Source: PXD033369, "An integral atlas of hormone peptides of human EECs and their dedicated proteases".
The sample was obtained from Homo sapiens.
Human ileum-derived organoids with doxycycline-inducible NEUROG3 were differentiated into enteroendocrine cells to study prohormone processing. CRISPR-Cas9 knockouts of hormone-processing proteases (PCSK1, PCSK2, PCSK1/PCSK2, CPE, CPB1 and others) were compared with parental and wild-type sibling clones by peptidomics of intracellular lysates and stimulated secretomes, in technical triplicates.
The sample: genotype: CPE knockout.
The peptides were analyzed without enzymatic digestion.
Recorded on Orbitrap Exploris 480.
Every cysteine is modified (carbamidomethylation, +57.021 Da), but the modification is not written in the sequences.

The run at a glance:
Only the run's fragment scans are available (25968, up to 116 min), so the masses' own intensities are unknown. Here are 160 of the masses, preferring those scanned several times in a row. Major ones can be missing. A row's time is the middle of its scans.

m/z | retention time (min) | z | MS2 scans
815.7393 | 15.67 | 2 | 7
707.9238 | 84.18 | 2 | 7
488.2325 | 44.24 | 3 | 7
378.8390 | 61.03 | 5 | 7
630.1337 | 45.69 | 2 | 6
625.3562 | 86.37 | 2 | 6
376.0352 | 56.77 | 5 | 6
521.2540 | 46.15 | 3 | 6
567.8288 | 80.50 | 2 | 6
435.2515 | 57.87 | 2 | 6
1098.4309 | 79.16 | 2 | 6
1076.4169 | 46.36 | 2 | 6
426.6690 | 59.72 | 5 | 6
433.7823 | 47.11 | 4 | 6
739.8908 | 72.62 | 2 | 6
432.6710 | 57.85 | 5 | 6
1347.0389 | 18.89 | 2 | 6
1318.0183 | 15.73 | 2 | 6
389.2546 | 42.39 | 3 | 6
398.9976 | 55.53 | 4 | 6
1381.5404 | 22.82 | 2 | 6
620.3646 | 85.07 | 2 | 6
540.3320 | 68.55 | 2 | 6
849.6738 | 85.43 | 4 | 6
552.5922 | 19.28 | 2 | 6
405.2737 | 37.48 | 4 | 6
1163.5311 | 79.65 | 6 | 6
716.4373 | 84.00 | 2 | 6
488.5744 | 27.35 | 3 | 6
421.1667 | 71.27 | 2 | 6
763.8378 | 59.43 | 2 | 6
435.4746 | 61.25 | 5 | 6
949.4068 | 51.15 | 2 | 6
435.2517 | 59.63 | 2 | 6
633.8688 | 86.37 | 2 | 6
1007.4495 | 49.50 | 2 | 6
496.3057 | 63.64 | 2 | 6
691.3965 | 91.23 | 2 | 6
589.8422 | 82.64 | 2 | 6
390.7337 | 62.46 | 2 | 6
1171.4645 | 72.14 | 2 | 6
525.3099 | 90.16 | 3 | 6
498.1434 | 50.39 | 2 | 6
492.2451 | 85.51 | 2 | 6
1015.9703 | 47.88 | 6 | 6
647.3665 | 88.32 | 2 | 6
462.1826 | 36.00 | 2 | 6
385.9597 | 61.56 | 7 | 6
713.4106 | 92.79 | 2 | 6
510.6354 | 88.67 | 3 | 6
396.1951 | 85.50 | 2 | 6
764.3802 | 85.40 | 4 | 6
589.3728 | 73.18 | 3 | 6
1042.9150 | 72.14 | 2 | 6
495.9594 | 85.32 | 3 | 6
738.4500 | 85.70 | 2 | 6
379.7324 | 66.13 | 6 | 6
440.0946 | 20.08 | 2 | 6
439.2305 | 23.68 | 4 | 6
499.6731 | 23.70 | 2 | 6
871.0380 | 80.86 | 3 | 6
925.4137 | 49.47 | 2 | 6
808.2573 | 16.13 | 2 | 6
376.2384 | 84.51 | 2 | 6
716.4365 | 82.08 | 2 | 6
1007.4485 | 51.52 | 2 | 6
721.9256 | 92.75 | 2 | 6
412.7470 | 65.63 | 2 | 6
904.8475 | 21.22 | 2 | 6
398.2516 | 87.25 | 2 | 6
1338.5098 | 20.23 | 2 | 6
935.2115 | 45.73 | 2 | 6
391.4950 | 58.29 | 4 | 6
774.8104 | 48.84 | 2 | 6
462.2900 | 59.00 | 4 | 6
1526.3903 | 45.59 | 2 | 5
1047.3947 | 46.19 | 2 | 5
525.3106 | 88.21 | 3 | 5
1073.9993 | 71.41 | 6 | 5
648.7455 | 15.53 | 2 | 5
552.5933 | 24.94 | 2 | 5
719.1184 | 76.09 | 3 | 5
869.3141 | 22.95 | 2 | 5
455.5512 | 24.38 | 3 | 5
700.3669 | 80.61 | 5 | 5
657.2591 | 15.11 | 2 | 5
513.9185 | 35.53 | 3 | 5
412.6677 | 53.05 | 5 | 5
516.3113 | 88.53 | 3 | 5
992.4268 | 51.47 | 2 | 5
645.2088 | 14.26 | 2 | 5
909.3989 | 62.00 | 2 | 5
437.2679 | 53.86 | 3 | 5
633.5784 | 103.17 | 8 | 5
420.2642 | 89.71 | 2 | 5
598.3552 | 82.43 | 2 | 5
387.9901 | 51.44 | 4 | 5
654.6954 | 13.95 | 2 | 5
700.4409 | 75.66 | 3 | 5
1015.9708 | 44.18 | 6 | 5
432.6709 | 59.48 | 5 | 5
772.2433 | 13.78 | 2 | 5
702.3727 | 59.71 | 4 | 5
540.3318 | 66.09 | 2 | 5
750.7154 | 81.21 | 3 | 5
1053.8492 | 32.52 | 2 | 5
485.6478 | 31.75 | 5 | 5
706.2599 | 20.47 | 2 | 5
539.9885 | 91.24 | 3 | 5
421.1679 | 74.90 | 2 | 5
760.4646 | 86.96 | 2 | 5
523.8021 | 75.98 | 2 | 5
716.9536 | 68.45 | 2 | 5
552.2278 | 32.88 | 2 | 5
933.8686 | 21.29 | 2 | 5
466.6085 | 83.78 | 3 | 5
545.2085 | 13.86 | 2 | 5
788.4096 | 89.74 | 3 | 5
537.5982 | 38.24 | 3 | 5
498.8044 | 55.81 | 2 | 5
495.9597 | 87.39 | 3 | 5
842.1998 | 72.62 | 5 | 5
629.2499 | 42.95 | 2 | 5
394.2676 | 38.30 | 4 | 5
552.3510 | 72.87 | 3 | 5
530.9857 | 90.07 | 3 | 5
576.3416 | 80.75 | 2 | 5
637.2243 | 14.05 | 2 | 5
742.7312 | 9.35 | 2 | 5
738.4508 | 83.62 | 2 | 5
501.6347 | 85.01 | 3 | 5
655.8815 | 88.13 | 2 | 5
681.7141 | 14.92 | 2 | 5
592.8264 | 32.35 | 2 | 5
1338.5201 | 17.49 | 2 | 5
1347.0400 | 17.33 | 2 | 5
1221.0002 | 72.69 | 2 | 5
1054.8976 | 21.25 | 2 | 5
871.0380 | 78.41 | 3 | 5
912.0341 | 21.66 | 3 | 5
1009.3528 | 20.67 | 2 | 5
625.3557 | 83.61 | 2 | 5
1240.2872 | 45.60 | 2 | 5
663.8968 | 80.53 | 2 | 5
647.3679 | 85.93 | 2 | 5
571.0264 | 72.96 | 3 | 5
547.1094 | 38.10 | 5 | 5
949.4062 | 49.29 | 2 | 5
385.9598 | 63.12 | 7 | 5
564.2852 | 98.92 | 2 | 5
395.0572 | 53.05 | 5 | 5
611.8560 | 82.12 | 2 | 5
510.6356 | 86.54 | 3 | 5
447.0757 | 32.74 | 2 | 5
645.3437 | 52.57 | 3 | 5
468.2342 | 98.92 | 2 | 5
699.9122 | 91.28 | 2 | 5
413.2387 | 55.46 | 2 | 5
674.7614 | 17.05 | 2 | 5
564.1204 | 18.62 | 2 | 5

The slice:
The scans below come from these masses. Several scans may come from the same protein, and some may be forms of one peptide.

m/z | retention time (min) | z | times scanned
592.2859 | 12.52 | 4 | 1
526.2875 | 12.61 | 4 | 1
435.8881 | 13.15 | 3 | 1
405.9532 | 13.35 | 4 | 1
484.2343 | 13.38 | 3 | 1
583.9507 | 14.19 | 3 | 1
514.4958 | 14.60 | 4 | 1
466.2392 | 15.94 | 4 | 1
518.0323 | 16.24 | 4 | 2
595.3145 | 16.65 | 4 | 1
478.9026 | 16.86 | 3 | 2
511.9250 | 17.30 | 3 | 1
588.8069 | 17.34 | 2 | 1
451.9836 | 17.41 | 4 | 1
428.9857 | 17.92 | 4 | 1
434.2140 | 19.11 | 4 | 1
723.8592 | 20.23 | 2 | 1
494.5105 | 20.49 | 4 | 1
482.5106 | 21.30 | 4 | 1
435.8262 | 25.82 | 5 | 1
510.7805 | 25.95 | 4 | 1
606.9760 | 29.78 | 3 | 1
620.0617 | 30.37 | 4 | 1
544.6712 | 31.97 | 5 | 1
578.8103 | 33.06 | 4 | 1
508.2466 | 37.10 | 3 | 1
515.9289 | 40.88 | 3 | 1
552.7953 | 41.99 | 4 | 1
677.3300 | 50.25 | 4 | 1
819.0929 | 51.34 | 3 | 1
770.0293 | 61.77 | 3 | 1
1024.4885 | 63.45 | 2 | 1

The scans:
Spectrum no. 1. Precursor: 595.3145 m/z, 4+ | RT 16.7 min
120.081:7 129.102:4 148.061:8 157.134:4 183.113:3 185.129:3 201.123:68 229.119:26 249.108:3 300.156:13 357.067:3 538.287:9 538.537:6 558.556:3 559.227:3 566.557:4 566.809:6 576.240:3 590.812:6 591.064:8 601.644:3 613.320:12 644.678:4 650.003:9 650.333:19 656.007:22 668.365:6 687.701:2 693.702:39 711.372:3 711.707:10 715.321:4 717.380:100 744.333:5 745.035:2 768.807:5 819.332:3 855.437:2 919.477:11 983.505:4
Marked peaks:
* 148.061 = y1 +E
* 576.240 = y5
* 919.477 = y16^2
* 613.320 = y16^3
* 983.505 = y17^2 +Q
* 656.007 = y17^3
* 693.702 = y18^3 +L
* 717.380 = y19^3 +A
* 538.287 = y19^4
* 566.557 = y20^4 +L
* 229.119 = b2 +DL
* 300.156 = b3 +A
* 201.123 = a2
* 590.812 = parent-H2O^4
* 591.064 = parent-NH3^4
* 157.134 = LA-CO internal
* 185.129 = LA internal
* 120.081 = imm. F
* 538.537 = y19^4 isotope
* 566.809 = y20^4 isotope
Top candidate: DLALQGAKERAHQQKKHSGFE
Conf.: fairly high, 90%
From: Chromogranin-A (CHGA, P10645)

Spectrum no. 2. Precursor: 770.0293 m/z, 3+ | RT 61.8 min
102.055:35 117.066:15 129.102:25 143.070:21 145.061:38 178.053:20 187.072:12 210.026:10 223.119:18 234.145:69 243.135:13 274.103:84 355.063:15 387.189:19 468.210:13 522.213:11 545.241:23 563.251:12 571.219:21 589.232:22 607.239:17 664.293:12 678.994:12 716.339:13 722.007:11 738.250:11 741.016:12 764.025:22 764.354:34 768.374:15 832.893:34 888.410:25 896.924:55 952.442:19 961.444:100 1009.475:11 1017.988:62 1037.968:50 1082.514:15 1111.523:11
Marked peaks:
* 234.145 = y2 +SK
* 664.293 = y5 +WED
* 768.374 = y12^2
* 832.893 = y13^2 +E
* 896.924 = y14^2 +Q
* 961.444 = y15^2 +E
* 1017.988 = y16^2 +L
* 678.994 = y16^3
* 1082.514 = y17^2 +E
* 722.007 = y17^3
* 741.016 = y18^3 +G
* 145.061 = b2 +SG
* 274.103 = b3 +E
* 387.189 = b4 +L
* 1037.968 = b17^2
* 129.102 = y1-H2O
* 888.410 = y14-NH3^2
* 952.442 = y15-H2O^2
* 1009.475 = y16-NH3^2
* 117.066 = a2
* 764.025 = parent-H2O^3
* 764.354 = parent-NH3^3
* 187.072 = GE internal
* 243.135 = EL internal
* 102.055 = imm. E
Top candidate: SGELEQEEERLSKEWEDSK
Conf.: fairly high, 90%
From: Chromogranin-A (CHGA, P10645)

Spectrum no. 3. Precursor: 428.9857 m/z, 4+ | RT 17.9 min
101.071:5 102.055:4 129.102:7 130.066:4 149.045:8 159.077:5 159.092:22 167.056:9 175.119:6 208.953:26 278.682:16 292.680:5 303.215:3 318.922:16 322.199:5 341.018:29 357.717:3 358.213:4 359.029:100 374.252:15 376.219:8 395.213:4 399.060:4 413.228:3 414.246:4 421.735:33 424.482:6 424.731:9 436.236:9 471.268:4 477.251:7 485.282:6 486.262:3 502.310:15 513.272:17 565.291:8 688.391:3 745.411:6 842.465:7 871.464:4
Marked peaks:
* 175.119 = y1 +R
* 303.215 = y2 +K
* 374.252 = y3 +A
* 502.310 = y4 +Q
* 688.391 = y5 +W
* 745.411 = y6 +G
* 842.465 = y7 +P
* 421.735 = y7^2
* 486.262 = y8^2 +E
* 565.291 = y10^2 +SA
* 414.246 = b3 +REK
* 471.268 = b4 +G
* 292.680 = b5^2 +L
* 871.464 = b8 +SAE
* 436.236 = b8^2
* 513.272 = b10^2 +PG
* 485.282 = y4-NH3
* 477.251 = y8-H2O^2
* 424.482 = parent-H2O^4
* 424.731 = parent-NH3^4
* 159.077 = SA internal
* 101.071 = imm. Q
* 102.055 = imm. E
* 159.092 = imm. W
Top candidate: REKGLSAEPGWQAKR
Conf.: high, 99%
From: Chromogranin-A (CHGA, P10645)

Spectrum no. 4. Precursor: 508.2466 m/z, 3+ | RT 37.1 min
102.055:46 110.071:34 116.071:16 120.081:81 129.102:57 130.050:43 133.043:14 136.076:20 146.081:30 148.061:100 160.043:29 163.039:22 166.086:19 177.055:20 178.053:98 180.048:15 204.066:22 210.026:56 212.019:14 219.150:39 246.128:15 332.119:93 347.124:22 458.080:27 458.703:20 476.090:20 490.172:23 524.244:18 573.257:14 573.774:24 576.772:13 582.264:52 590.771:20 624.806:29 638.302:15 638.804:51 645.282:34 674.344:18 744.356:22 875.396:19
Marked peaks:
* 148.061 = y1 +E
* 645.282 = b6
* 744.356 = b7 +V
* 875.396 = b8 +M
* 582.264 = b10^2 +KC
* 638.804 = b11^2 +I
* 130.050 = y1-H2O
* 573.257 = b10-H2O^2
* 102.055 = imm. E
* 133.043 = imm. C(cam)
Top candidate: NKGDTEVMKCIVE
Conf.: high, 99%
From: Chromogranin-A (CHGA, P10645)

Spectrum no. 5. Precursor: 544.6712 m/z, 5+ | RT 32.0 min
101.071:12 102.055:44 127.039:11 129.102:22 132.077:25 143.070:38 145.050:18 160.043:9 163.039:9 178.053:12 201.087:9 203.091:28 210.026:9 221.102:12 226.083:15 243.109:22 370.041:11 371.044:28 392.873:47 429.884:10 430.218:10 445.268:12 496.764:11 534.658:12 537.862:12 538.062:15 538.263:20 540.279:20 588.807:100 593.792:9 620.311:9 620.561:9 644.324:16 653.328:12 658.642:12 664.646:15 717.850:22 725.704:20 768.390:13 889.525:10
Marked peaks:
* 496.764 = y8^2
* 540.279 = y9^2 +S
* 588.807 = y10^2 +P
* 392.873 = y10^3
* 653.328 = y11^2 +E
* 717.850 = y12^2 +E
* 725.704 = y19^3
* 768.390 = y20^3 +Q
* 243.109 = b2 +NQ
* 593.792 = b11^2
* 644.324 = y11-H2O^2
* 226.083 = b2-NH3
* 201.087 = AE internal
* 101.071 = imm. Q
* 102.055 = imm. E
Top candidate: NQSSQAELKEAVEEPSSKDVMEKR
Conf.: fairly high, 90%
From: Chromogranin-A (CHGA, P10645)

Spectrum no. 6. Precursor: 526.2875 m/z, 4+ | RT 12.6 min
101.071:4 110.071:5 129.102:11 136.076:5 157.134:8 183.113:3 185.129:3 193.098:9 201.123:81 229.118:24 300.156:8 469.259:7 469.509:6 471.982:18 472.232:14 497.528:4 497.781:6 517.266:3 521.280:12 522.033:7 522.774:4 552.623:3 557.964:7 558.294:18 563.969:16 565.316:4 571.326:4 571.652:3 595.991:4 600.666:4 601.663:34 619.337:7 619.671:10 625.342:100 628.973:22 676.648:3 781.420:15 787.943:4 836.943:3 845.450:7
Against scan 1, the neutral mass is about 276.11 Da lighter. Shared peaks include scan 1's b2 and b3. Moved by the same mass, divided by the ion's charge: scan 1's y16^2 to 781.420 (y14^2 here), y16^3 to 521.280 (y14^3 here), y17^2 to 845.450 (y15^2 here), y17^3 to 563.969 (y15^3 here), y19^3 to 625.342 (y17^3 here).
Marked peaks:
* 781.420 = y14^2
* 521.280 = y14^3
* 845.450 = y15^2 +Q
* 563.969 = y15^3
* 625.342 = y17^3 +AL
* 469.259 = y17^4
* 497.528 = y18^4 +L
* 229.118 = b2 +DL
* 300.156 = b3 +A
* 836.943 = y15-NH3^2
* 201.123 = a2
* 522.033 = parent-NH3^4
* 157.134 = LA-CO internal
* 185.129 = LA internal
* 101.071 = imm. Q
* 110.071 = imm. H
* 469.509 = y17^4 isotope
* 497.781 = y18^4 isotope
Top candidate: DLALQGAKERAHQQKKHSG
Conf.: fairly high, 90%
From: Chromogranin-A (CHGA, P10645)

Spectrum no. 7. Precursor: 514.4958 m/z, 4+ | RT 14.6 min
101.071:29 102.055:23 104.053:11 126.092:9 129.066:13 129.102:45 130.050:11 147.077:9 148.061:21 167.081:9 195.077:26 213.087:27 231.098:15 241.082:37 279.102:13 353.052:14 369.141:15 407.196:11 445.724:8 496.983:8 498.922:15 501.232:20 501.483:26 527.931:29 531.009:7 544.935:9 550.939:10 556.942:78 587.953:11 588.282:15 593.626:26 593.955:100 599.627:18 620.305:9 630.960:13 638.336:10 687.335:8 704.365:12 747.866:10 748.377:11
Marked peaks:
* 148.061 = y1 +E
* 279.102 = y2 +M
* 407.196 = y3 +K
* 620.305 = y5 +NV
* 704.365 = y12^2
* 498.922 = y13^3 +S
* 527.931 = y14^3 +S
* 556.942 = y15^3 +S
* 599.627 = y16^3 +Q
* 130.050 = y1-H2O
* 241.082 = b2-H2O
* 369.141 = b3-H2O
* 102.055 = a1
* 231.098 = a2
* 101.071 = imm. Q
* 104.053 = imm. M
Top candidate: EEQSSSSVKKDETNVKME
Conf.: high, 99%
From: Heterogeneous nuclear ribonucleoproteins C1/C2 (HNRNPC, P07910)

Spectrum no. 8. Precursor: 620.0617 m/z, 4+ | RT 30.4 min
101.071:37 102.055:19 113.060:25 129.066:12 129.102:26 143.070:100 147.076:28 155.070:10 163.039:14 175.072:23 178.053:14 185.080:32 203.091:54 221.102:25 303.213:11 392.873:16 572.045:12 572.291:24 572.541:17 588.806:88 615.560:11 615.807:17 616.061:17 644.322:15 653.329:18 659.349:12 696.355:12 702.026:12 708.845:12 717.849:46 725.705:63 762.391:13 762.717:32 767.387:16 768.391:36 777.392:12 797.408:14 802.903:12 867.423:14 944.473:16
Against scan 5, the neutral mass is about 242.10 Da lighter. The peaks in common include scan 5's y10^2, y10^3, y11^2, y12^2, y19^3 and y20^3.
Marked peaks:
* 303.213 = y2 +KR
* 777.392 = y6
* 588.806 = y10^2
* 392.873 = y10^3
* 653.329 = y11^2 +E
* 717.849 = y12^2 +E
* 767.387 = y13^2 +V
* 802.903 = y14^2 +A
* 867.423 = y15^2 +E
* 702.026 = y18^3 +ELK
* 725.705 = y19^3 +A
* 768.391 = y20^3 +Q
* 797.408 = y21^3 +S
* 175.072 = b2 +SS
* 944.473 = b9
* 644.322 = y11-H2O^2
* 708.845 = y12-H2O^2
* 147.076 = a2
* 615.560 = parent-H2O^4
* 615.807 = parent-NH3^4
* 101.071 = imm. Q
* 102.055 = imm. E
* 616.061 = parent-NH3^4 isotope
Top candidate: SSQAELKEAVEEPSSKDVMEKR
Conf.: high, 99%
From: Chromogranin-A (CHGA, P10645)

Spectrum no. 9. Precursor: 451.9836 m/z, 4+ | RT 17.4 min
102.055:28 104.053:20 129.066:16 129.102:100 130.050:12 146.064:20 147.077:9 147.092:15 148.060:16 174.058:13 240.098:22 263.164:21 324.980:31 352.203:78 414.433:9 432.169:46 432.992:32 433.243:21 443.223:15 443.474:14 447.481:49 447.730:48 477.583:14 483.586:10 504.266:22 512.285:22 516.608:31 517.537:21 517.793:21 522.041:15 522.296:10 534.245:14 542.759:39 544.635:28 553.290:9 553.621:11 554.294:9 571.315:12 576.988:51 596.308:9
Marked peaks:
* 148.060 = y1 +E
* 504.266 = y4 +DKL
* 352.203 = y6^2 +AK
* 596.308 = y10^2
* 483.586 = y12^3 +EK
* 516.608 = y13^3 +V
* 553.290 = b14^3
* 130.050 = y1-H2O
* 240.098 = b2-H2O
* 542.759 = b9-H2O^2
* 102.055 = a1
* 447.481 = parent-H2O^4
* 447.730 = parent-NH3^4
* 104.053 = imm. M
* 553.621 = b14^3 isotope
Top candidate: EQVEKNMKDAKDKLE
Conf.: fairly high, 90%
From: Splicing factor, proline- and glutamine-rich (SFPQ, P23246)

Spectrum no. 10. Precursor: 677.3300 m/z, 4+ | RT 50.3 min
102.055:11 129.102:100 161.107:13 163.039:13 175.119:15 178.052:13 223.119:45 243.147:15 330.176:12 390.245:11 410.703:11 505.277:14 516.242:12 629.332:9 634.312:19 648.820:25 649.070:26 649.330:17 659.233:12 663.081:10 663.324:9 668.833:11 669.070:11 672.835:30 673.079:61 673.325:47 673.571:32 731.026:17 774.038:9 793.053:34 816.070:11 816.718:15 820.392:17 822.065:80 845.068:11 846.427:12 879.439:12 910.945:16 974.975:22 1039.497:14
Marked peaks:
* 175.119 = y1 +R
* 390.245 = y3 +SK
* 505.277 = y4 +D
* 634.312 = y5 +E
* 820.392 = y6 +W
* 410.703 = y6^2
* 846.427 = y13^2
* 910.945 = y14^2 +E
* 974.975 = y15^2 +Q
* 1039.497 = y16^2 +E
* 731.026 = y17^3 +L
* 774.038 = y18^3 +E
* 793.053 = y19^3 +G
* 822.065 = y20^3 +S
* 648.820 = y21^4 +K
* 663.081 = y22^4 +G
* 243.147 = b3 +GGK
* 330.176 = b4 +S
* 516.242 = b6 +GE
* 629.332 = b7 +L
* 879.439 = b16^2
* 672.835 = parent-H2O^4
* 673.079 = parent-NH3^4
* 102.055 = imm. E
* 649.070 = y21^4 isotope
* 673.325 = parent-NH3^4 isotope
* 673.571 = parent-NH3^4 2nd isotope
Top candidate: GGKSGELEQEEERLSKEWEDSKR
Conf.: high, 99%
From: Chromogranin-A (CHGA, P10645)

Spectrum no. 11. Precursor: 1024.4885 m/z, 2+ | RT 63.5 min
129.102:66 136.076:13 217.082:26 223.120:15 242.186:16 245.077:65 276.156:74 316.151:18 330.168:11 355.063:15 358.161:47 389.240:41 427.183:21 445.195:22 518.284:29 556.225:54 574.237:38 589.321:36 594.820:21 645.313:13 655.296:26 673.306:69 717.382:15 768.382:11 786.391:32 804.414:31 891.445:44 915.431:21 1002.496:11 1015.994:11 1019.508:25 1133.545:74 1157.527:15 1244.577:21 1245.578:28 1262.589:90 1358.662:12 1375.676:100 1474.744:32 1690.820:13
Marked peaks:
* 276.156 = y2 +KE
* 389.240 = y3 +L
* 518.284 = y4 +E
* 589.321 = y5 +A
* 717.382 = y6 +Q
* 804.414 = y7 +S
* 891.445 = y8 +S
* 1019.508 = y9 +Q
* 1133.545 = y10 +N
* 1262.589 = y11 +E
* 1375.676 = y12 +L
* 1474.744 = y13 +V
* 1690.820 = y15 +SE
* 245.077 = b2 +DE
* 358.161 = b3 +L
* 445.195 = b4 +S
* 574.237 = b5 +E
* 673.306 = b6 +V
* 786.391 = b7 +L
* 915.431 = b8 +E
* 1157.527 = b10 +NQ
* 1244.577 = b11 +S
* 427.183 = b4-H2O
* 556.225 = b5-H2O
* 655.296 = b6-H2O
* 768.382 = b7-H2O
* 217.082 = a2
* 330.168 = a3
* 645.313 = a6
* 242.186 = LK internal
* 316.151 = SEV internal
* 1245.578 = b11 isotope
Top candidate: DELSEVLENQSSQAELKE
Conf.: high, 99%
From: Chromogranin-A (CHGA, P10645)

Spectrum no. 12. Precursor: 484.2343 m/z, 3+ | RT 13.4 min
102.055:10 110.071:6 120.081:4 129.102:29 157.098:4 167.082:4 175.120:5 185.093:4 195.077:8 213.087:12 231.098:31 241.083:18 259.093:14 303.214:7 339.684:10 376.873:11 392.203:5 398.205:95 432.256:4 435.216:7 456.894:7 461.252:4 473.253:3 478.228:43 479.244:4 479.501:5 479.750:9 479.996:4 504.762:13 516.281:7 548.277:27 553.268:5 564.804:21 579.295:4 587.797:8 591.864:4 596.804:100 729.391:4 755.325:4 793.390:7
Marked peaks:
* 175.120 = y1 +R
* 303.214 = y2 +K
* 432.256 = y3 +E
* 579.295 = y4 +M[+15.9949]
* 339.684 = y5^2 +V
* 793.390 = y6 +D
* 504.762 = y8^2 +SK
* 548.277 = y9^2 +S
* 596.804 = y10^2 +P
* 398.205 = y10^3
* 259.093 = b2 +EE
* 729.391 = y6-CH4SO
* 516.281 = y9-CH4SO^2
* 564.804 = y10-CH4SO^2
* 587.797 = y10-H2O^2
* 241.083 = b2-H2O
* 755.325 = b7-H2O
* 102.055 = a1
* 231.098 = a2
* 478.228 = parent-H2O^3
* 157.098 = PS-CO internal
* 167.082 = PS-H2O internal
* 185.093 = PS internal
Top candidate: EEPSSKDVM[+15.9949]EKR
Conf.: high, 99%
From: Chromogranin-A (CHGA, P10645)

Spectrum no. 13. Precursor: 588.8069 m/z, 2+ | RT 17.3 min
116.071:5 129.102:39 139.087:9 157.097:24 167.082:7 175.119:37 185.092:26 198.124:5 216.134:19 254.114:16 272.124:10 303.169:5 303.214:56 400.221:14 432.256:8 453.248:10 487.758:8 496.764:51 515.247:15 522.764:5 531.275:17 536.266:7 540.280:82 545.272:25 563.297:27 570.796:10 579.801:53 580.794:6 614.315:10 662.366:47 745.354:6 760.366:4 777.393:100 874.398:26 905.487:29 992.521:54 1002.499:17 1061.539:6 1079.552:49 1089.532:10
Compared with scan 12, the neutral mass is about 274.08 Da lighter. The peaks in common include scan 12's y1, y2 and y3.
Marked peaks:
* 175.119 = y1 +R
* 303.214 = y2 +K
* 432.256 = y3 +E
* 563.297 = y4 +M
* 662.366 = y5 +V
* 777.393 = y6 +D
* 905.487 = y7 +K
* 453.248 = y7^2
* 992.521 = y8 +S
* 496.764 = y8^2
* 1079.552 = y9 +S
* 540.280 = y9^2
* 185.092 = b2 +PS
* 272.124 = b3 +S
* 400.221 = b4 +K
* 515.247 = b5 +D
* 614.315 = b6 +V
* 745.354 = b7 +M
* 874.398 = b8 +E
* 1002.499 = b9 +K
* 760.366 = y6-NH3
* 487.758 = y8-H2O^2
* 1061.539 = y9-H2O
* 531.275 = y9-H2O^2
* 167.082 = b2-H2O
* 254.114 = b3-H2O
* 157.097 = a2
* 579.801 = parent-H2O^2
* 198.124 = SK-H2O internal
* 216.134 = SK internal
* 303.169 = SSK internal
Top candidate: PSSKDVMEKR
Conf.: high, 99%
From: Chromogranin-A (CHGA, P10645)

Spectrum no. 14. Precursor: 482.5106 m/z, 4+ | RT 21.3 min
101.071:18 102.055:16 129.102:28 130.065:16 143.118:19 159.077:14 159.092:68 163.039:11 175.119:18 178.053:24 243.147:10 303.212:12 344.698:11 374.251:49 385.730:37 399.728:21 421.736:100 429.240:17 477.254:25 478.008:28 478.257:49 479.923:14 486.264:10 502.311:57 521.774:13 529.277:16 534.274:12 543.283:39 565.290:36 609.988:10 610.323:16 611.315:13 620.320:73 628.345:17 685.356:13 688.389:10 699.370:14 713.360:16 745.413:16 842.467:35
Compared with scan 3, this peptide measures about 214.10 Da heavier. Recurring here: that scan's y2, y3, y4, y5, y6, y7, y7^2 and y10^2. Shifted by that mass, divided by the ion's charge: that scan's b3 to 628.345 (b5 here), b5^2 to 399.728 (b7^2 here), b8^2 to 543.283 (b10^2 here), b10^2 to 620.320 (b12^2 here).
Marked peaks:
* 175.119 = y1 +R
* 303.212 = y2 +K
* 374.251 = y3 +A
* 502.311 = y4 +Q
* 688.389 = y5 +W
* 344.698 = y5^2
* 745.413 = y6 +G
* 842.467 = y7 +P
* 421.736 = y7^2
* 521.774 = y9^2 +AE
* 565.290 = y10^2 +S
* 609.988 = y16^3
* 628.345 = b5
* 399.728 = b7^2 +GL
* 543.283 = b10^2 +SAE
* 620.320 = b12^2 +PG
* 713.360 = b13^2 +W
* 243.147 = y4-NH3^2
* 477.254 = y8-H2O^2
* 611.315 = b5-NH3
* 534.274 = b10-H2O^2
* 478.008 = parent-H2O^4
* 478.257 = parent-NH3^4
* 159.077 = SA internal
* 529.277 = DREK internal
* 101.071 = imm. Q
* 102.055 = imm. E
* 159.092 = imm. W
* 610.323 = y16^3 isotope
Top candidate: VDREKGLSAEPGWQAKR
Conf.: high, 99%
From: Chromogranin-A (CHGA, P10645)

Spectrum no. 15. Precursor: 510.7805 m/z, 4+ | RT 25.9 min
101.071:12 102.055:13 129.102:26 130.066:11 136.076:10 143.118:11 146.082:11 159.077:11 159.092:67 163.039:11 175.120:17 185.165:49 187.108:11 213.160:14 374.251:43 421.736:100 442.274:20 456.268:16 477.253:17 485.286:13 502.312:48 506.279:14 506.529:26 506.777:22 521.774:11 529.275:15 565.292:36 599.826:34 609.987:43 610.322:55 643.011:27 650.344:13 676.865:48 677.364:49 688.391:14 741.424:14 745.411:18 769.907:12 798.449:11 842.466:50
Against scan 14, the neutral mass is about 113.08 Da heavier. Recurring here: that scan's y4, y5, y6, y7, y7^2, y9^2, y10^2 and y16^3. Shifted by that mass, divided by the ion's charge: scan 14's b5 to 741.424 (b6 here), b7^2 to 456.268 (b8^2 here), b10^2 to 599.826 (b11^2 here), b12^2 to 676.865 (b13^2 here), b13^2 to 769.907 (b14^2 here).
Marked peaks:
* 175.120 = y1 +R
* 374.251 = y3 +AK
* 502.312 = y4 +Q
* 688.391 = y5 +W
* 745.411 = y6 +G
* 842.466 = y7 +P
* 421.736 = y7^2
* 521.774 = y9^2 +AE
* 565.292 = y10^2 +S
* 650.344 = y12^2 +GL
* 609.987 = y16^3
* 643.011 = y17^3 +V
* 213.160 = b2 +LV
* 741.424 = b6
* 798.449 = b7 +G
* 456.268 = b8^2 +L
* 599.826 = b11^2 +SAE
* 676.865 = b13^2 +PG
* 769.907 = b14^2 +W
* 485.286 = y4-NH3
* 477.253 = y8-H2O^2
* 185.165 = a2
* 506.279 = parent-H2O^4
* 506.529 = parent-NH3^4
* 159.077 = SA internal
* 529.275 = DREK internal
* 101.071 = imm. Q
* 102.055 = imm. E
* 159.092 = imm. W
* 506.777 = parent-NH3^4 isotope
* 610.322 = y16^3 isotope
* 677.364 = b13^2 isotope
Top candidate: LVDREKGLSAEPGWQAKR
Conf.: high, 99%
From: Chromogranin-A (CHGA, P10645)

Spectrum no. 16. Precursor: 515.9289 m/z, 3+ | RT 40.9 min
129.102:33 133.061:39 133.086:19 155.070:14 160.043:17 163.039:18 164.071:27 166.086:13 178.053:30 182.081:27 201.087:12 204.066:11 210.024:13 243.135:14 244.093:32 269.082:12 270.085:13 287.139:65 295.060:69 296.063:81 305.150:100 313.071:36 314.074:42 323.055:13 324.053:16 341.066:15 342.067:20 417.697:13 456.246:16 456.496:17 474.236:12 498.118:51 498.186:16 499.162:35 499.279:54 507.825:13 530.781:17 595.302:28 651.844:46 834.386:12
Marked peaks:
* 834.386 = y7
* 417.697 = y7^2
* 474.236 = y8^2 +I
* 530.781 = y9^2 +L
* 595.302 = y10^2 +E
* 651.844 = y11^2 +L
* 244.093 = b2 +DQ
* 201.087 = y2-H2O
Top candidate: DQLELIKDDEKEA
Conf.: fairly high, 90%
From: Heterogeneous nuclear ribonucleoproteins C1/C2 (HNRNPC, P07910) (or a close relative)

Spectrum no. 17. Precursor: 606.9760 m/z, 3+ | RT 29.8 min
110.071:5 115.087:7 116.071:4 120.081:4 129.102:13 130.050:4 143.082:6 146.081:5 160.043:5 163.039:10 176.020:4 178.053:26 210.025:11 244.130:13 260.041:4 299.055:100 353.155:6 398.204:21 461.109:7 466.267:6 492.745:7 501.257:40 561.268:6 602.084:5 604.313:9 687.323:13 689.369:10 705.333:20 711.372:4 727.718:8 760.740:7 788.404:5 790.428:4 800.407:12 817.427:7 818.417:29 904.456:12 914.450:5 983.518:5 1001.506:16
Marked peaks:
* 244.130 = y2 +PQ
* 398.204 = y4 +PG
* 561.268 = y5 +Y
* 689.369 = y6 +K
* 817.427 = y7 +Q
* 904.456 = y8 +S
* 1001.506 = y9 +P
* 501.257 = y9^2
* 353.155 = b3 +NTH
* 705.333 = b7
* 818.417 = b8 +L
* 788.404 = b15^2
* 130.050 = y1-NH3
* 687.323 = b7-H2O
* 800.407 = b8-H2O
* 492.745 = b10-H2O^2
* 466.267 = PPASL internal
* 604.313 = PSQKY internal
* 110.071 = imm. H
Top candidate: NTHPPASLPSQKYPGPQ
Conf.: high, 99%
From: Chromogranin-A (CHGA, P10645)

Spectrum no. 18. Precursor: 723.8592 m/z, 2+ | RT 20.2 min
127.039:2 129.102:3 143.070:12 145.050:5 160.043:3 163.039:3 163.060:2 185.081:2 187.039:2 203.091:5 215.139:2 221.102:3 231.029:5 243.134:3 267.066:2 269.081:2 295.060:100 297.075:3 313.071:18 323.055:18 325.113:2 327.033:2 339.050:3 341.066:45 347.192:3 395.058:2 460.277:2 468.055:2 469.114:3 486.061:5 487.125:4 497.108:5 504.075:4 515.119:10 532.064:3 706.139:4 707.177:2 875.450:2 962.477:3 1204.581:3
Marked peaks:
* 347.192 = y3 +KEA
* 460.277 = y4 +L
* 875.450 = y8
* 962.477 = y9 +S
* 1204.581 = y11 +NQ
* 243.134 = b2 +LE
* 215.139 = a2
Top candidate: LENQSSQAELKEA
Conf.: fairly high, 90%
From: Chromogranin-A (CHGA, P10645)

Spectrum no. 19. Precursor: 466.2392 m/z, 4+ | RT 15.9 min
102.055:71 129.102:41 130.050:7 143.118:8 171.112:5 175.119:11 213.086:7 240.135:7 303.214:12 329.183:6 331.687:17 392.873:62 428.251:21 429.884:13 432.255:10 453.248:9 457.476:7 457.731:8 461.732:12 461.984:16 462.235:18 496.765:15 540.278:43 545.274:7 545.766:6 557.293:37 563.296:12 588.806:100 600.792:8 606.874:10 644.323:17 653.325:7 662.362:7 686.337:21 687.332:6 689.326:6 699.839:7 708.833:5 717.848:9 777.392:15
Relative to scan 8, this peptide measures about 615.29 Da lighter. Shared peaks include scan 8's y2, y6, y10^2, y10^3, y11^2 and y12^2. Shifted by that mass: that scan's b9 to 329.183 (b3 here).
Marked peaks:
* 175.119 = y1 +R
* 303.214 = y2 +K
* 432.255 = y3 +E
* 563.296 = y4 +M
* 662.362 = y5 +V
* 331.687 = y5^2
* 777.392 = y6 +D
* 453.248 = y7^2 +K
* 496.765 = y8^2 +S
* 540.278 = y9^2 +S
* 588.806 = y10^2 +P
* 392.873 = y10^3
* 653.325 = y11^2 +E
* 717.848 = y12^2 +E
* 329.183 = b3 +KEA
* 428.251 = b4 +V
* 557.293 = b5 +E
* 686.337 = b6 +E
* 600.792 = b11^2
* 644.323 = y11-H2O^2
* 240.135 = b2-H2O
* 461.732 = parent-H2O^4
* 461.984 = parent-NH3^4
* 143.118 = AV-CO internal
* 171.112 = AV internal
* 102.055 = imm. E
* 462.235 = parent-NH3^4 isotope
Top candidate: KEAVEEPSSKDVMEKR
Conf.: high, 99%
From: Chromogranin-A (CHGA, P10645)

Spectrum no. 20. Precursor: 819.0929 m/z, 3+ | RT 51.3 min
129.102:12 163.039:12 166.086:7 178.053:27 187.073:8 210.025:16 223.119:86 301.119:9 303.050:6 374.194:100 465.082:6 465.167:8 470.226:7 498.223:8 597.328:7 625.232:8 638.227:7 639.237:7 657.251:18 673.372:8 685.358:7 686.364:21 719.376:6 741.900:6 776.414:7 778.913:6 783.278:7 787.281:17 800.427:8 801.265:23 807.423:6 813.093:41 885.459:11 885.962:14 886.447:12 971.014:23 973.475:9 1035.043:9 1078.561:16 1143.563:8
Marked peaks:
* 686.364 = y6
* 886.447 = y8 +AE
* 973.475 = y9 +S
* 778.913 = y14^2
* 885.962 = y16^2 +VD
* 971.014 = y18^2 +GL
* 1035.043 = y19^2 +Q
* 1078.561 = y20^2 +S
* 719.376 = y20^3
* 187.073 = b2 +EG
* 685.358 = b7
* 741.900 = b14^2
* 885.459 = b17^2 +SAE
* 129.102 = y1-H2O
* 498.223 = b5-NH3
* 776.414 = b15-H2O^2
* 813.093 = parent-H2O^3
Top candidate: EGLSQGLVDREKGLSAEPGWQAK
Conf.: fairly high, 90%
From: Chromogranin-A (CHGA, P10645)

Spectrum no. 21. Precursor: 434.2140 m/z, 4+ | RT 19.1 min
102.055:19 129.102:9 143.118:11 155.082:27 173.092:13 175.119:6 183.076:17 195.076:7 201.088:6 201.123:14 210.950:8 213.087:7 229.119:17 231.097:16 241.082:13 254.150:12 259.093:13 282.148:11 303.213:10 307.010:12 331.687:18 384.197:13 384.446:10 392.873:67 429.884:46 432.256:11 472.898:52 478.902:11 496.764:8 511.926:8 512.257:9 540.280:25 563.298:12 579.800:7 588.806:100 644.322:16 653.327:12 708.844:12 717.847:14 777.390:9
Relative to scan 19, the neutral mass is about 128.10 Da lighter. Shared peaks include scan 19's y5^2, y6, y8^2, y9^2, y10^2, y10^3, y11^2 and y12^2. Moved by the same mass: that scan's b3 to 201.088 (b2 here).
Marked peaks:
* 175.119 = y1 +R
* 303.213 = y2 +K
* 432.256 = y3 +E
* 563.298 = y4 +M
* 282.148 = y4^2
* 331.687 = y5^2 +V
* 777.390 = y6 +D
* 496.764 = y8^2 +SK
* 540.280 = y9^2 +S
* 588.806 = y10^2 +P
* 392.873 = y10^3
* 653.327 = y11^2 +E
* 717.847 = y12^2 +E
* 478.902 = y12^3
* 511.926 = y13^3 +V
* 384.197 = y13^4
* 201.088 = b2 +EA
* 579.800 = y10-H2O^2
* 644.322 = y11-H2O^2
* 708.844 = y12-H2O^2
* 183.076 = b2-H2O
* 102.055 = a1
* 173.092 = a2
* 201.123 = VE-CO internal
* 229.119 = VE internal
* 231.097 = EE-CO internal
* 241.082 = EE-H2O internal
* 259.093 = EE internal
* 384.446 = y13^4 isotope
* 512.257 = y13^3 isotope
Top candidate: EAVEEPSSKDVMEKR
Conf.: high, 99%
From: Chromogranin-A (CHGA, P10645)

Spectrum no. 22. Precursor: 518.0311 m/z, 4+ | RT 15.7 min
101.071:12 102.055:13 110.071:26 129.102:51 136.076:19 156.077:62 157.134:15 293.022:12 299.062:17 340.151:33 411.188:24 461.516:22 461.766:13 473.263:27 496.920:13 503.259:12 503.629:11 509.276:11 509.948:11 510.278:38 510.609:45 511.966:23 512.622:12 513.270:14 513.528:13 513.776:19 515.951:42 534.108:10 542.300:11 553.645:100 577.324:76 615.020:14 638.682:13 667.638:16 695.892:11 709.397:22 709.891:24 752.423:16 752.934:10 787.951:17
Marked peaks:
* 156.077 = y1 +H
* 709.397 = y12^2
* 473.263 = y12^3
* 515.951 = y13^3 +Q
* 553.645 = y14^3 +L
* 577.324 = y15^3 +A
* 615.020 = y16^3 +L
* 461.516 = y16^4
* 340.151 = b3 +[-17.0265]-QDL
* 411.188 = b4 +A
* 638.682 = b17^3
* 513.528 = parent-H2O^4
* 513.776 = parent-NH3^4
* 101.071 = imm. Q
* 102.055 = imm. E
* 110.071 = imm. H
* 461.766 = y16^4 isotope
Top candidate: [-17.0265]-QDLALQGAKERAHQQKKH
Conf.: fairly high, 90%
From: Chromogranin-A (CHGA, P10645)

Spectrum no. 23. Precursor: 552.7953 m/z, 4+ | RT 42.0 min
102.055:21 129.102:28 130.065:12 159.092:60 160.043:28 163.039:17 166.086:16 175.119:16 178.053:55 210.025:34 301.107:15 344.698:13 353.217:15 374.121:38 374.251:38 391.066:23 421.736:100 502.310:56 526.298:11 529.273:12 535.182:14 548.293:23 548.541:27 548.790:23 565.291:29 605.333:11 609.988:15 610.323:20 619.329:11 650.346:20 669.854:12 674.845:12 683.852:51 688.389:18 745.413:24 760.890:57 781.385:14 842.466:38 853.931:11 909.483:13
Relative to scan 15, the neutral mass is about 168.06 Da heavier. Shared peaks include scan 15's y4, y5, y6, y7, y7^2, y10^2, y12^2 and y16^3. Moved by the same mass, divided by the ion's charge: scan 15's b6 to 909.483 (b8 here), b11^2 to 683.852 (b13^2 here), b13^2 to 760.890 (b15^2 here), b14^2 to 853.931 (b16^2 here).
Marked peaks:
* 175.119 = y1 +R
* 374.251 = y3 +AK
* 502.310 = y4 +Q
* 688.389 = y5 +W
* 344.698 = y5^2
* 745.413 = y6 +G
* 842.466 = y7 +P
* 421.736 = y7^2
* 565.291 = y10^2 +SAE
* 650.346 = y12^2 +GL
* 609.988 = y16^3
* 781.385 = b7
* 909.483 = b8 +K
* 619.329 = b12^2
* 683.852 = b13^2 +E
* 760.890 = b15^2 +PG
* 853.931 = b16^2 +W
* 610.323 = b12-H2O^2
* 674.845 = b13-H2O^2
* 548.293 = parent-H2O^4
* 548.541 = parent-NH3^4
* 529.273 = DREK internal
* 102.055 = imm. E
* 159.092 = imm. W
* 548.790 = parent-NH3^4 isotope
Top candidate: [-17.0265]-QGLVDREKGLSAEPGWQAKR
Conf.: high, 99%
From: Chromogranin-A (CHGA, P10645)

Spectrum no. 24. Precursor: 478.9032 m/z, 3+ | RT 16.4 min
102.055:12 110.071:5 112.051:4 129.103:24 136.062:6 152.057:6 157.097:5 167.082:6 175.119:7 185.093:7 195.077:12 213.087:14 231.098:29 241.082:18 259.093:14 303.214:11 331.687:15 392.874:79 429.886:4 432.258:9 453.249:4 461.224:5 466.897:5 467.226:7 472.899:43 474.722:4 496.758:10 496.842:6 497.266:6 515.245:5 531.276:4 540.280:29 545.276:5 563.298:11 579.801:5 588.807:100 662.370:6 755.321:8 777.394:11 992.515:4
Compared with scan 12, the neutral mass is about 15.99 Da lighter. Shared peaks include scan 12's b2, y1, y2 and y3. Moved by the same mass, divided by the ion's charge: scan 12's y4 to 563.298, y5^2 to 331.687, y6 to 777.394, y9^2 to 540.280, y10^2 to 588.807.
Marked peaks:
* 175.119 = y1 +R
* 303.214 = y2 +K
* 432.258 = y3 +E
* 563.298 = y4 +M
* 662.370 = y5 +V
* 331.687 = y5^2
* 777.394 = y6 +D
* 453.249 = y7^2 +K
* 992.515 = y8 +S
* 540.280 = y9^2 +S
* 588.807 = y10^2 +P
* 392.874 = y10^3
* 259.093 = b2 +EE
* 531.276 = y9-H2O^2
* 579.801 = y10-H2O^2
* 241.082 = b2-H2O
* 755.321 = b7-H2O
* 102.055 = a1
* 231.098 = a2
* 472.899 = parent-H2O^3
* 157.097 = PS-CO internal
* 167.082 = PS-H2O internal
* 185.093 = PS internal
* 515.245 = PSSKD internal
Top candidate: EEPSSKDVMEKR
Conf.: high, 99%
From: Chromogranin-A (CHGA, P10645)

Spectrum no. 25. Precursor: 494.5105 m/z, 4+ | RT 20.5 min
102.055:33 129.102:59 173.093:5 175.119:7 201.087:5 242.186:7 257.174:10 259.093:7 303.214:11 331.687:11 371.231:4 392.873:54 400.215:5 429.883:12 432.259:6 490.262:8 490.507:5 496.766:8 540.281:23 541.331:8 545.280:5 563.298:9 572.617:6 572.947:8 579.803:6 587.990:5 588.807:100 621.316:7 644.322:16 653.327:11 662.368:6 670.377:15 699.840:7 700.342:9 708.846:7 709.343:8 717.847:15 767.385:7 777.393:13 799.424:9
Relative to scan 19, this peptide measures about 113.09 Da heavier. The peaks in common include that scan's y5^2, y6, y8^2, y9^2, y10^2, y10^3, y11^2 and y12^2. Shifted by that mass: that scan's b4 to 541.331 (b5 here), b5 to 670.377 (b6 here), b6 to 799.424 (b7 here).
Marked peaks:
* 175.119 = y1 +R
* 303.214 = y2 +K
* 432.259 = y3 +E
* 563.298 = y4 +M
* 662.368 = y5 +V
* 331.687 = y5^2
* 777.393 = y6 +D
* 496.766 = y8^2 +SK
* 540.281 = y9^2 +S
* 588.807 = y10^2 +P
* 392.873 = y10^3
* 653.327 = y11^2 +E
* 717.847 = y12^2 +E
* 767.385 = y13^2 +V
* 621.316 = y16^3 +KEA
* 242.186 = b2 +LK
* 371.231 = b3 +E
* 541.331 = b5 +AV
* 670.377 = b6 +E
* 799.424 = b7 +E
* 400.215 = b7^2
* 545.280 = y4-H2O
* 579.803 = y10-H2O^2
* 644.322 = y11-H2O^2
* 708.846 = y12-H2O^2
* 709.343 = y12-NH3^2
* 173.093 = EA-CO internal
* 201.087 = EA internal
* 259.093 = EE internal
* 102.055 = imm. E
Top candidate: LKEAVEEPSSKDVMEKR
Conf.: high, 99%
From: Chromogranin-A (CHGA, P10645)

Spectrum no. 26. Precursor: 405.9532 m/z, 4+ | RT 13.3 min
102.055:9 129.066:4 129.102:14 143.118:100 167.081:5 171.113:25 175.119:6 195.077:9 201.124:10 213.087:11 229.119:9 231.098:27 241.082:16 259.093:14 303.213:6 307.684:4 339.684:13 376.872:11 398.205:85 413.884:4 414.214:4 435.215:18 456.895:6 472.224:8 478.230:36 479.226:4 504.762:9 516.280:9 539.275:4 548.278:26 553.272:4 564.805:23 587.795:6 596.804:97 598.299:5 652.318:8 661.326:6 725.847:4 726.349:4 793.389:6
Compared with scan 12, this peptide measures about 170.10 Da heavier. The peaks in common include scan 12's y1, y2, y5^2, y6, y8^2, y9^2, y10^2 and y10^3.
Marked peaks:
* 175.119 = y1 +R
* 303.213 = y2 +K
* 339.684 = y5^2 +VM[+15.9949]E
* 793.389 = y6 +D
* 504.762 = y8^2 +SK
* 548.278 = y9^2 +S
* 596.804 = y10^2 +P
* 398.205 = y10^3
* 661.326 = y11^2 +E
* 725.847 = y12^2 +E
* 171.113 = b2 +AV
* 472.224 = b9^2
* 307.684 = y5-CH4SO^2
* 516.280 = y9-CH4SO^2
* 539.275 = y9-H2O^2
* 564.805 = y10-CH4SO^2
* 587.795 = y10-H2O^2
* 652.318 = y11-H2O^2
* 143.118 = a2
* 201.124 = VE-CO internal
* 229.119 = VE internal
* 231.098 = EE-CO internal
* 241.082 = EE-H2O internal
* 259.093 = EE internal
* 102.055 = imm. E
* 726.349 = y12^2 isotope
Top candidate: AVEEPSSKDVM[+15.9949]EKR
Conf.: high, 99%
From: Chromogranin-A (CHGA, P10645)

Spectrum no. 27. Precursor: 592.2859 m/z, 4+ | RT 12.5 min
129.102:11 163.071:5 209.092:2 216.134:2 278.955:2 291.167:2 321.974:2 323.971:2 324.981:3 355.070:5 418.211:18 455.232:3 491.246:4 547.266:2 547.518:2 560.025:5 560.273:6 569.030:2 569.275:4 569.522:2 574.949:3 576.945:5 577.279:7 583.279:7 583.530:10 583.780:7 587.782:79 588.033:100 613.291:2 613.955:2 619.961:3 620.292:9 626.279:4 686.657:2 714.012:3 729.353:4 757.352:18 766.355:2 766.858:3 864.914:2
Marked peaks:
* 163.071 = y2 +SG
* 291.167 = y3 +K
* 491.246 = y5 +AE
* 620.292 = y6 +E
* 418.211 = y8^2 +SK
* 455.232 = y12^3
* 574.949 = y15^3 +VME
* 613.291 = y16^3 +D
* 714.012 = y19^3 +SSK
* 560.025 = y20^4 +P
* 766.355 = b13^2
* 209.092 = b2-H2O
* 626.279 = b6-H2O
* 757.352 = b13-H2O^2
* 864.914 = b15-H2O^2
* 587.782 = parent-H2O^4
* 588.033 = parent-NH3^4
* 216.134 = SK internal
* 560.273 = y20^4 isotope
* 766.858 = b13^2 isotope
Top candidate: EPSSKDVMEKREDSKEAEKSG
Conf.: fairly high, 90%
From: Chromogranin-A (CHGA, P10645)

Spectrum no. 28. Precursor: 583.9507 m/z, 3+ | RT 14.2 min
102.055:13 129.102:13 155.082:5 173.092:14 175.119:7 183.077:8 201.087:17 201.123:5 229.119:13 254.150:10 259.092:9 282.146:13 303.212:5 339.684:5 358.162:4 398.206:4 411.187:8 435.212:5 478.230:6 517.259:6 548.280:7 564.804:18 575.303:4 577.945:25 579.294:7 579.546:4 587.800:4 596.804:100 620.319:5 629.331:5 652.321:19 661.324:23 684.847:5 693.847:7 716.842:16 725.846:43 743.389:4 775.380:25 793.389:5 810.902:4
Compared with scan 21, this peptide measures about 16.00 Da heavier. Shared peaks include that scan's b2, y1 and y2. Moved by the same mass, divided by the ion's charge: that scan's y4 to 579.294, y5^2 to 339.684, y6 to 793.389, y9^2 to 548.280, y10^2 to 596.804.
Marked peaks:
* 175.119 = y1 +R
* 303.212 = y2 +K
* 579.294 = y4 +M[+15.9949]E
* 339.684 = y5^2 +V
* 793.389 = y6 +D
* 548.280 = y9^2 +SSK
* 596.804 = y10^2 +P
* 661.324 = y11^2 +E
* 725.846 = y12^2 +E
* 775.380 = y13^2 +V
* 517.259 = y13^3
* 810.902 = y14^2 +A
* 201.087 = b2 +EA
* 564.804 = y10-CH4SO^2
* 587.800 = y10-H2O^2
* 652.321 = y11-H2O^2
* 693.847 = y12-CH4SO^2
* 716.842 = y12-H2O^2
* 183.077 = b2-H2O
* 282.146 = b3-H2O
* 411.187 = b4-H2O
* 102.055 = a1
* 173.092 = a2
* 577.945 = parent-H2O^3
* 201.123 = VE-CO internal
* 229.119 = VE internal
* 259.092 = EE internal
* 358.162 = VEE internal
Top candidate: EAVEEPSSKDVM[+15.9949]EKR
Conf.: high, 99%
From: Chromogranin-A (CHGA, P10645)

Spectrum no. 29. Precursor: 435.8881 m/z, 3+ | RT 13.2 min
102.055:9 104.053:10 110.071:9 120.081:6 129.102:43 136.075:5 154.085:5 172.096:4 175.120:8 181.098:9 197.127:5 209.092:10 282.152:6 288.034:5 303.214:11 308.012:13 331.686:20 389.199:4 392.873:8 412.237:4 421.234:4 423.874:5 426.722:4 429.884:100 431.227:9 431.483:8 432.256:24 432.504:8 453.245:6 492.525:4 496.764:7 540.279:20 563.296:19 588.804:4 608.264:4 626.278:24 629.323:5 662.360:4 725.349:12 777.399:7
Relative to scan 13, the neutral mass is about 129.04 Da heavier. Shared peaks include scan 13's y2, y3, y4, y5, y6, y7^2, y8^2 and y9^2.
Marked peaks:
* 175.120 = y1 +R
* 303.214 = y2 +K
* 432.256 = y3 +E
* 563.296 = y4 +M
* 282.152 = y4^2
* 662.360 = y5 +V
* 331.686 = y5^2
* 777.399 = y6 +D
* 389.199 = y6^2
* 453.245 = y7^2 +K
* 496.764 = y8^2 +S
* 540.279 = y9^2 +S
* 588.804 = y10^2 +P
* 392.873 = y10^3
* 209.092 = b2-H2O
* 626.278 = b6-H2O
* 725.349 = b7-H2O
* 102.055 = a1
* 429.884 = parent-H2O^3
* 104.053 = imm. M
Top candidate: EPSSKDVMEKR
Conf.: high, 99%
From: Chromogranin-A (CHGA, P10645)

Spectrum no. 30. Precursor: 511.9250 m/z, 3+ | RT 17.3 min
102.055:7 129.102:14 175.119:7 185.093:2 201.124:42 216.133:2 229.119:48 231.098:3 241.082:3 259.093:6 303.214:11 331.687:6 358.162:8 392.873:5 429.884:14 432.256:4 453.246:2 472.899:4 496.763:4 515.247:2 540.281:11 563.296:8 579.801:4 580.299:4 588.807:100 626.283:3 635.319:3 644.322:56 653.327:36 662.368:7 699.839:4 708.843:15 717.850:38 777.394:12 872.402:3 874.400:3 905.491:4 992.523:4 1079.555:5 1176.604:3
Compared with scan 24, this peptide measures about 99.07 Da heavier. Recurring here: that scan's y5, y5^2, y6, y7^2, y8, y9^2, y10^2 and y10^3. Shifted by that mass: that scan's b2 to 358.162 (b3 here).
Marked peaks:
* 175.119 = y1 +R
* 303.214 = y2 +K
* 432.256 = y3 +E
* 563.296 = y4 +M
* 662.368 = y5 +V
* 331.687 = y5^2
* 777.394 = y6 +D
* 905.491 = y7 +K
* 453.246 = y7^2
* 992.523 = y8 +S
* 496.763 = y8^2
* 1079.555 = y9 +S
* 540.281 = y9^2
* 1176.604 = y10 +P
* 588.807 = y10^2
* 392.873 = y10^3
* 653.327 = y11^2 +E
* 717.850 = y12^2 +E
* 229.119 = b2 +VE
* 358.162 = b3 +E
* 872.402 = b8
* 579.801 = y10-H2O^2
* 580.299 = y10-NH3^2
* 644.322 = y11-H2O^2
* 708.843 = y12-H2O^2
* 201.124 = a2
* 185.093 = PS internal
* 216.133 = SK internal
* 231.098 = EE-CO internal
* 241.082 = EE-H2O internal
* 259.093 = EE internal
* 515.247 = PSSKD internal
* 102.055 = imm. E
Top candidate: VEEPSSKDVMEKR
Conf.: high, 99%
From: Chromogranin-A (CHGA, P10645)

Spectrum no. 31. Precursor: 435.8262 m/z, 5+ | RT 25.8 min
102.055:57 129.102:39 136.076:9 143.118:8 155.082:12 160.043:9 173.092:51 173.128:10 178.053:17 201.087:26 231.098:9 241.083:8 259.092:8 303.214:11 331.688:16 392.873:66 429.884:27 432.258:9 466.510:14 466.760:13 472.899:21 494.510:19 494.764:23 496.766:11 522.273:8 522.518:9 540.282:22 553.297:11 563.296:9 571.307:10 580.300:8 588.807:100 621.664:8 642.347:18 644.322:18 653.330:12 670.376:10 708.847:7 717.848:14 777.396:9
Relative to scan 25, the neutral mass is about 200.08 Da heavier. The peaks in common include that scan's y5^2, y6, y8^2, y9^2, y10^2, y10^3, y11^2 and y12^2. Shifted by that mass: that scan's b3 to 571.307 (b5 here).
Marked peaks:
* 303.214 = y2 +KR
* 432.258 = y3 +E
* 563.296 = y4 +M
* 331.688 = y5^2 +V
* 777.396 = y6 +D
* 496.766 = y8^2 +SK
* 540.282 = y9^2 +S
* 588.807 = y10^2 +P
* 392.873 = y10^3
* 653.330 = y11^2 +E
* 717.848 = y12^2 +E
* 201.087 = b2 +AE
* 571.307 = b5 +LKE
* 642.347 = b6 +A
* 580.300 = y10-NH3^2
* 644.322 = y11-H2O^2
* 708.847 = y12-H2O^2
* 553.297 = b5-H2O
* 173.092 = a2
* 231.098 = EE-CO internal
* 241.083 = EE-H2O internal
* 259.092 = EE internal
* 102.055 = imm. E
Top candidate: AELKEAVEEPSSKDVMEKR
Conf.: high, 99%
From: Chromogranin-A (CHGA, P10645)

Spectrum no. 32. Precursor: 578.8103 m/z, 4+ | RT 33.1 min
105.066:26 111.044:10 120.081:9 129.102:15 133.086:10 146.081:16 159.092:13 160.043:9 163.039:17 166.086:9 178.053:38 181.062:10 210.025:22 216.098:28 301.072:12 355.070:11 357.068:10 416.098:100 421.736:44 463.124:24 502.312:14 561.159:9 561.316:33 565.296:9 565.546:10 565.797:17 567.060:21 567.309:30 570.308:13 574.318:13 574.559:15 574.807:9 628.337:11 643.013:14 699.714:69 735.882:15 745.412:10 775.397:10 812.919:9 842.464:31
Relative to scan 15, the neutral mass is about 272.12 Da heavier. The peaks in common include that scan's y4, y6, y7, y7^2, y10^2 and y17^3. Shifted by that mass, divided by the ion's charge: scan 15's b11^2 to 735.882 (b14^2 here), b13^2 to 812.919 (b16^2 here).
Marked peaks:
* 502.312 = y4
* 745.412 = y6 +GW
* 842.464 = y7 +P
* 421.736 = y7^2
* 565.296 = y10^2 +SAE
* 643.013 = y17^3
* 699.714 = y19^3 +GL
* 216.098 = b2 +SQ
* 735.882 = b14^2
* 812.919 = b16^2 +PG
* 775.397 = b15-H2O^2
* 159.092 = imm. W
Top candidate: SQGLVDREKGLSAEPGWQAKR
Conf.: fairly high, 90%
From: Chromogranin-A (CHGA, P10645)

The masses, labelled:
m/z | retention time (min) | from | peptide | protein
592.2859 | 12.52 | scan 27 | EPSSKDVMEKREDSKEAEKSG | CHGA
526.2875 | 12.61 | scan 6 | DLALQGAKERAHQQKKHSG | CHGA
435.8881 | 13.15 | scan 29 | EPSSKDVMEKR | CHGA
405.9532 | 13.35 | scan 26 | AVEEPSSKDVM[+15.9949]EKR | CHGA
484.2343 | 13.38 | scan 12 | EEPSSKDVM[+15.9949]EKR | CHGA
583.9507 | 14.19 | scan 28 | EAVEEPSSKDVM[+15.9949]EKR | CHGA
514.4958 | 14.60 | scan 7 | EEQSSSSVKKDETNVKME | HNRNPC
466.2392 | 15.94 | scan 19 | KEAVEEPSSKDVMEKR | CHGA
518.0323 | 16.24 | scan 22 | [-17.0265]-QDLALQGAKERAHQQKKH | CHGA
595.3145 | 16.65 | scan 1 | DLALQGAKERAHQQKKHSGFE | CHGA
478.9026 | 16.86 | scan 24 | EEPSSKDVMEKR | CHGA
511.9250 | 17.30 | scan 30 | VEEPSSKDVMEKR | CHGA
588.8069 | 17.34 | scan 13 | PSSKDVMEKR | CHGA
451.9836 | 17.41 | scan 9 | EQVEKNMKDAKDKLE | SFPQ
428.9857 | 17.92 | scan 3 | REKGLSAEPGWQAKR | CHGA
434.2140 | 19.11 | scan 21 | EAVEEPSSKDVMEKR | CHGA
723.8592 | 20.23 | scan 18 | LENQSSQAELKEA | CHGA
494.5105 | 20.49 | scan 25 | LKEAVEEPSSKDVMEKR | CHGA
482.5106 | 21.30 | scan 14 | VDREKGLSAEPGWQAKR | CHGA
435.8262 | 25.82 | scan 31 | AELKEAVEEPSSKDVMEKR | CHGA
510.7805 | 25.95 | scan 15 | LVDREKGLSAEPGWQAKR | CHGA
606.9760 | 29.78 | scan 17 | NTHPPASLPSQKYPGPQ | CHGA
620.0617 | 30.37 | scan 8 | SSQAELKEAVEEPSSKDVMEKR | CHGA
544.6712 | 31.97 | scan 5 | NQSSQAELKEAVEEPSSKDVMEKR | CHGA
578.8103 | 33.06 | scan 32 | SQGLVDREKGLSAEPGWQAKR | CHGA
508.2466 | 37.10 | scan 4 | NKGDTEVMKCIVE | CHGA
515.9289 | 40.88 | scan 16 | DQLELIKDDEKEA | HNRNPC (or a close relative)
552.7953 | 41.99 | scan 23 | [-17.0265]-QGLVDREKGLSAEPGWQAKR | CHGA
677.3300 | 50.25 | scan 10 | GGKSGELEQEEERLSKEWEDSKR | CHGA
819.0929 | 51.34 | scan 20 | EGLSQGLVDREKGLSAEPGWQAK | CHGA
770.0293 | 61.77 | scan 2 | SGELEQEEERLSKEWEDSK | CHGA
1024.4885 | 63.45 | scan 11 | DELSEVLENQSSQAELKE | CHGA

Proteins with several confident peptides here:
- Scans 1, 2, 3, 4, 5, 6, 8, 10, 11, 12, 13, 14, 15, 17, 18, 19, 20, 21, 22, 23, 24, 25, 26, 27, 28, 29, 30, 31 and 32: 27 peptides of Chromogranin-A (CHGA, P10645). These scans cover residues 26-38, 80-143, 182-198, 204-227 and 319-341 of its 457 residues.
- Scans 7 and 16: 2 peptides of Heterogeneous nuclear ribonucleoproteins C1/C2 (HNRNPC, P07910). These scans cover residues 235-252 and 278-290 of its 306 residues. 1 of the peptides could also come from a close relative.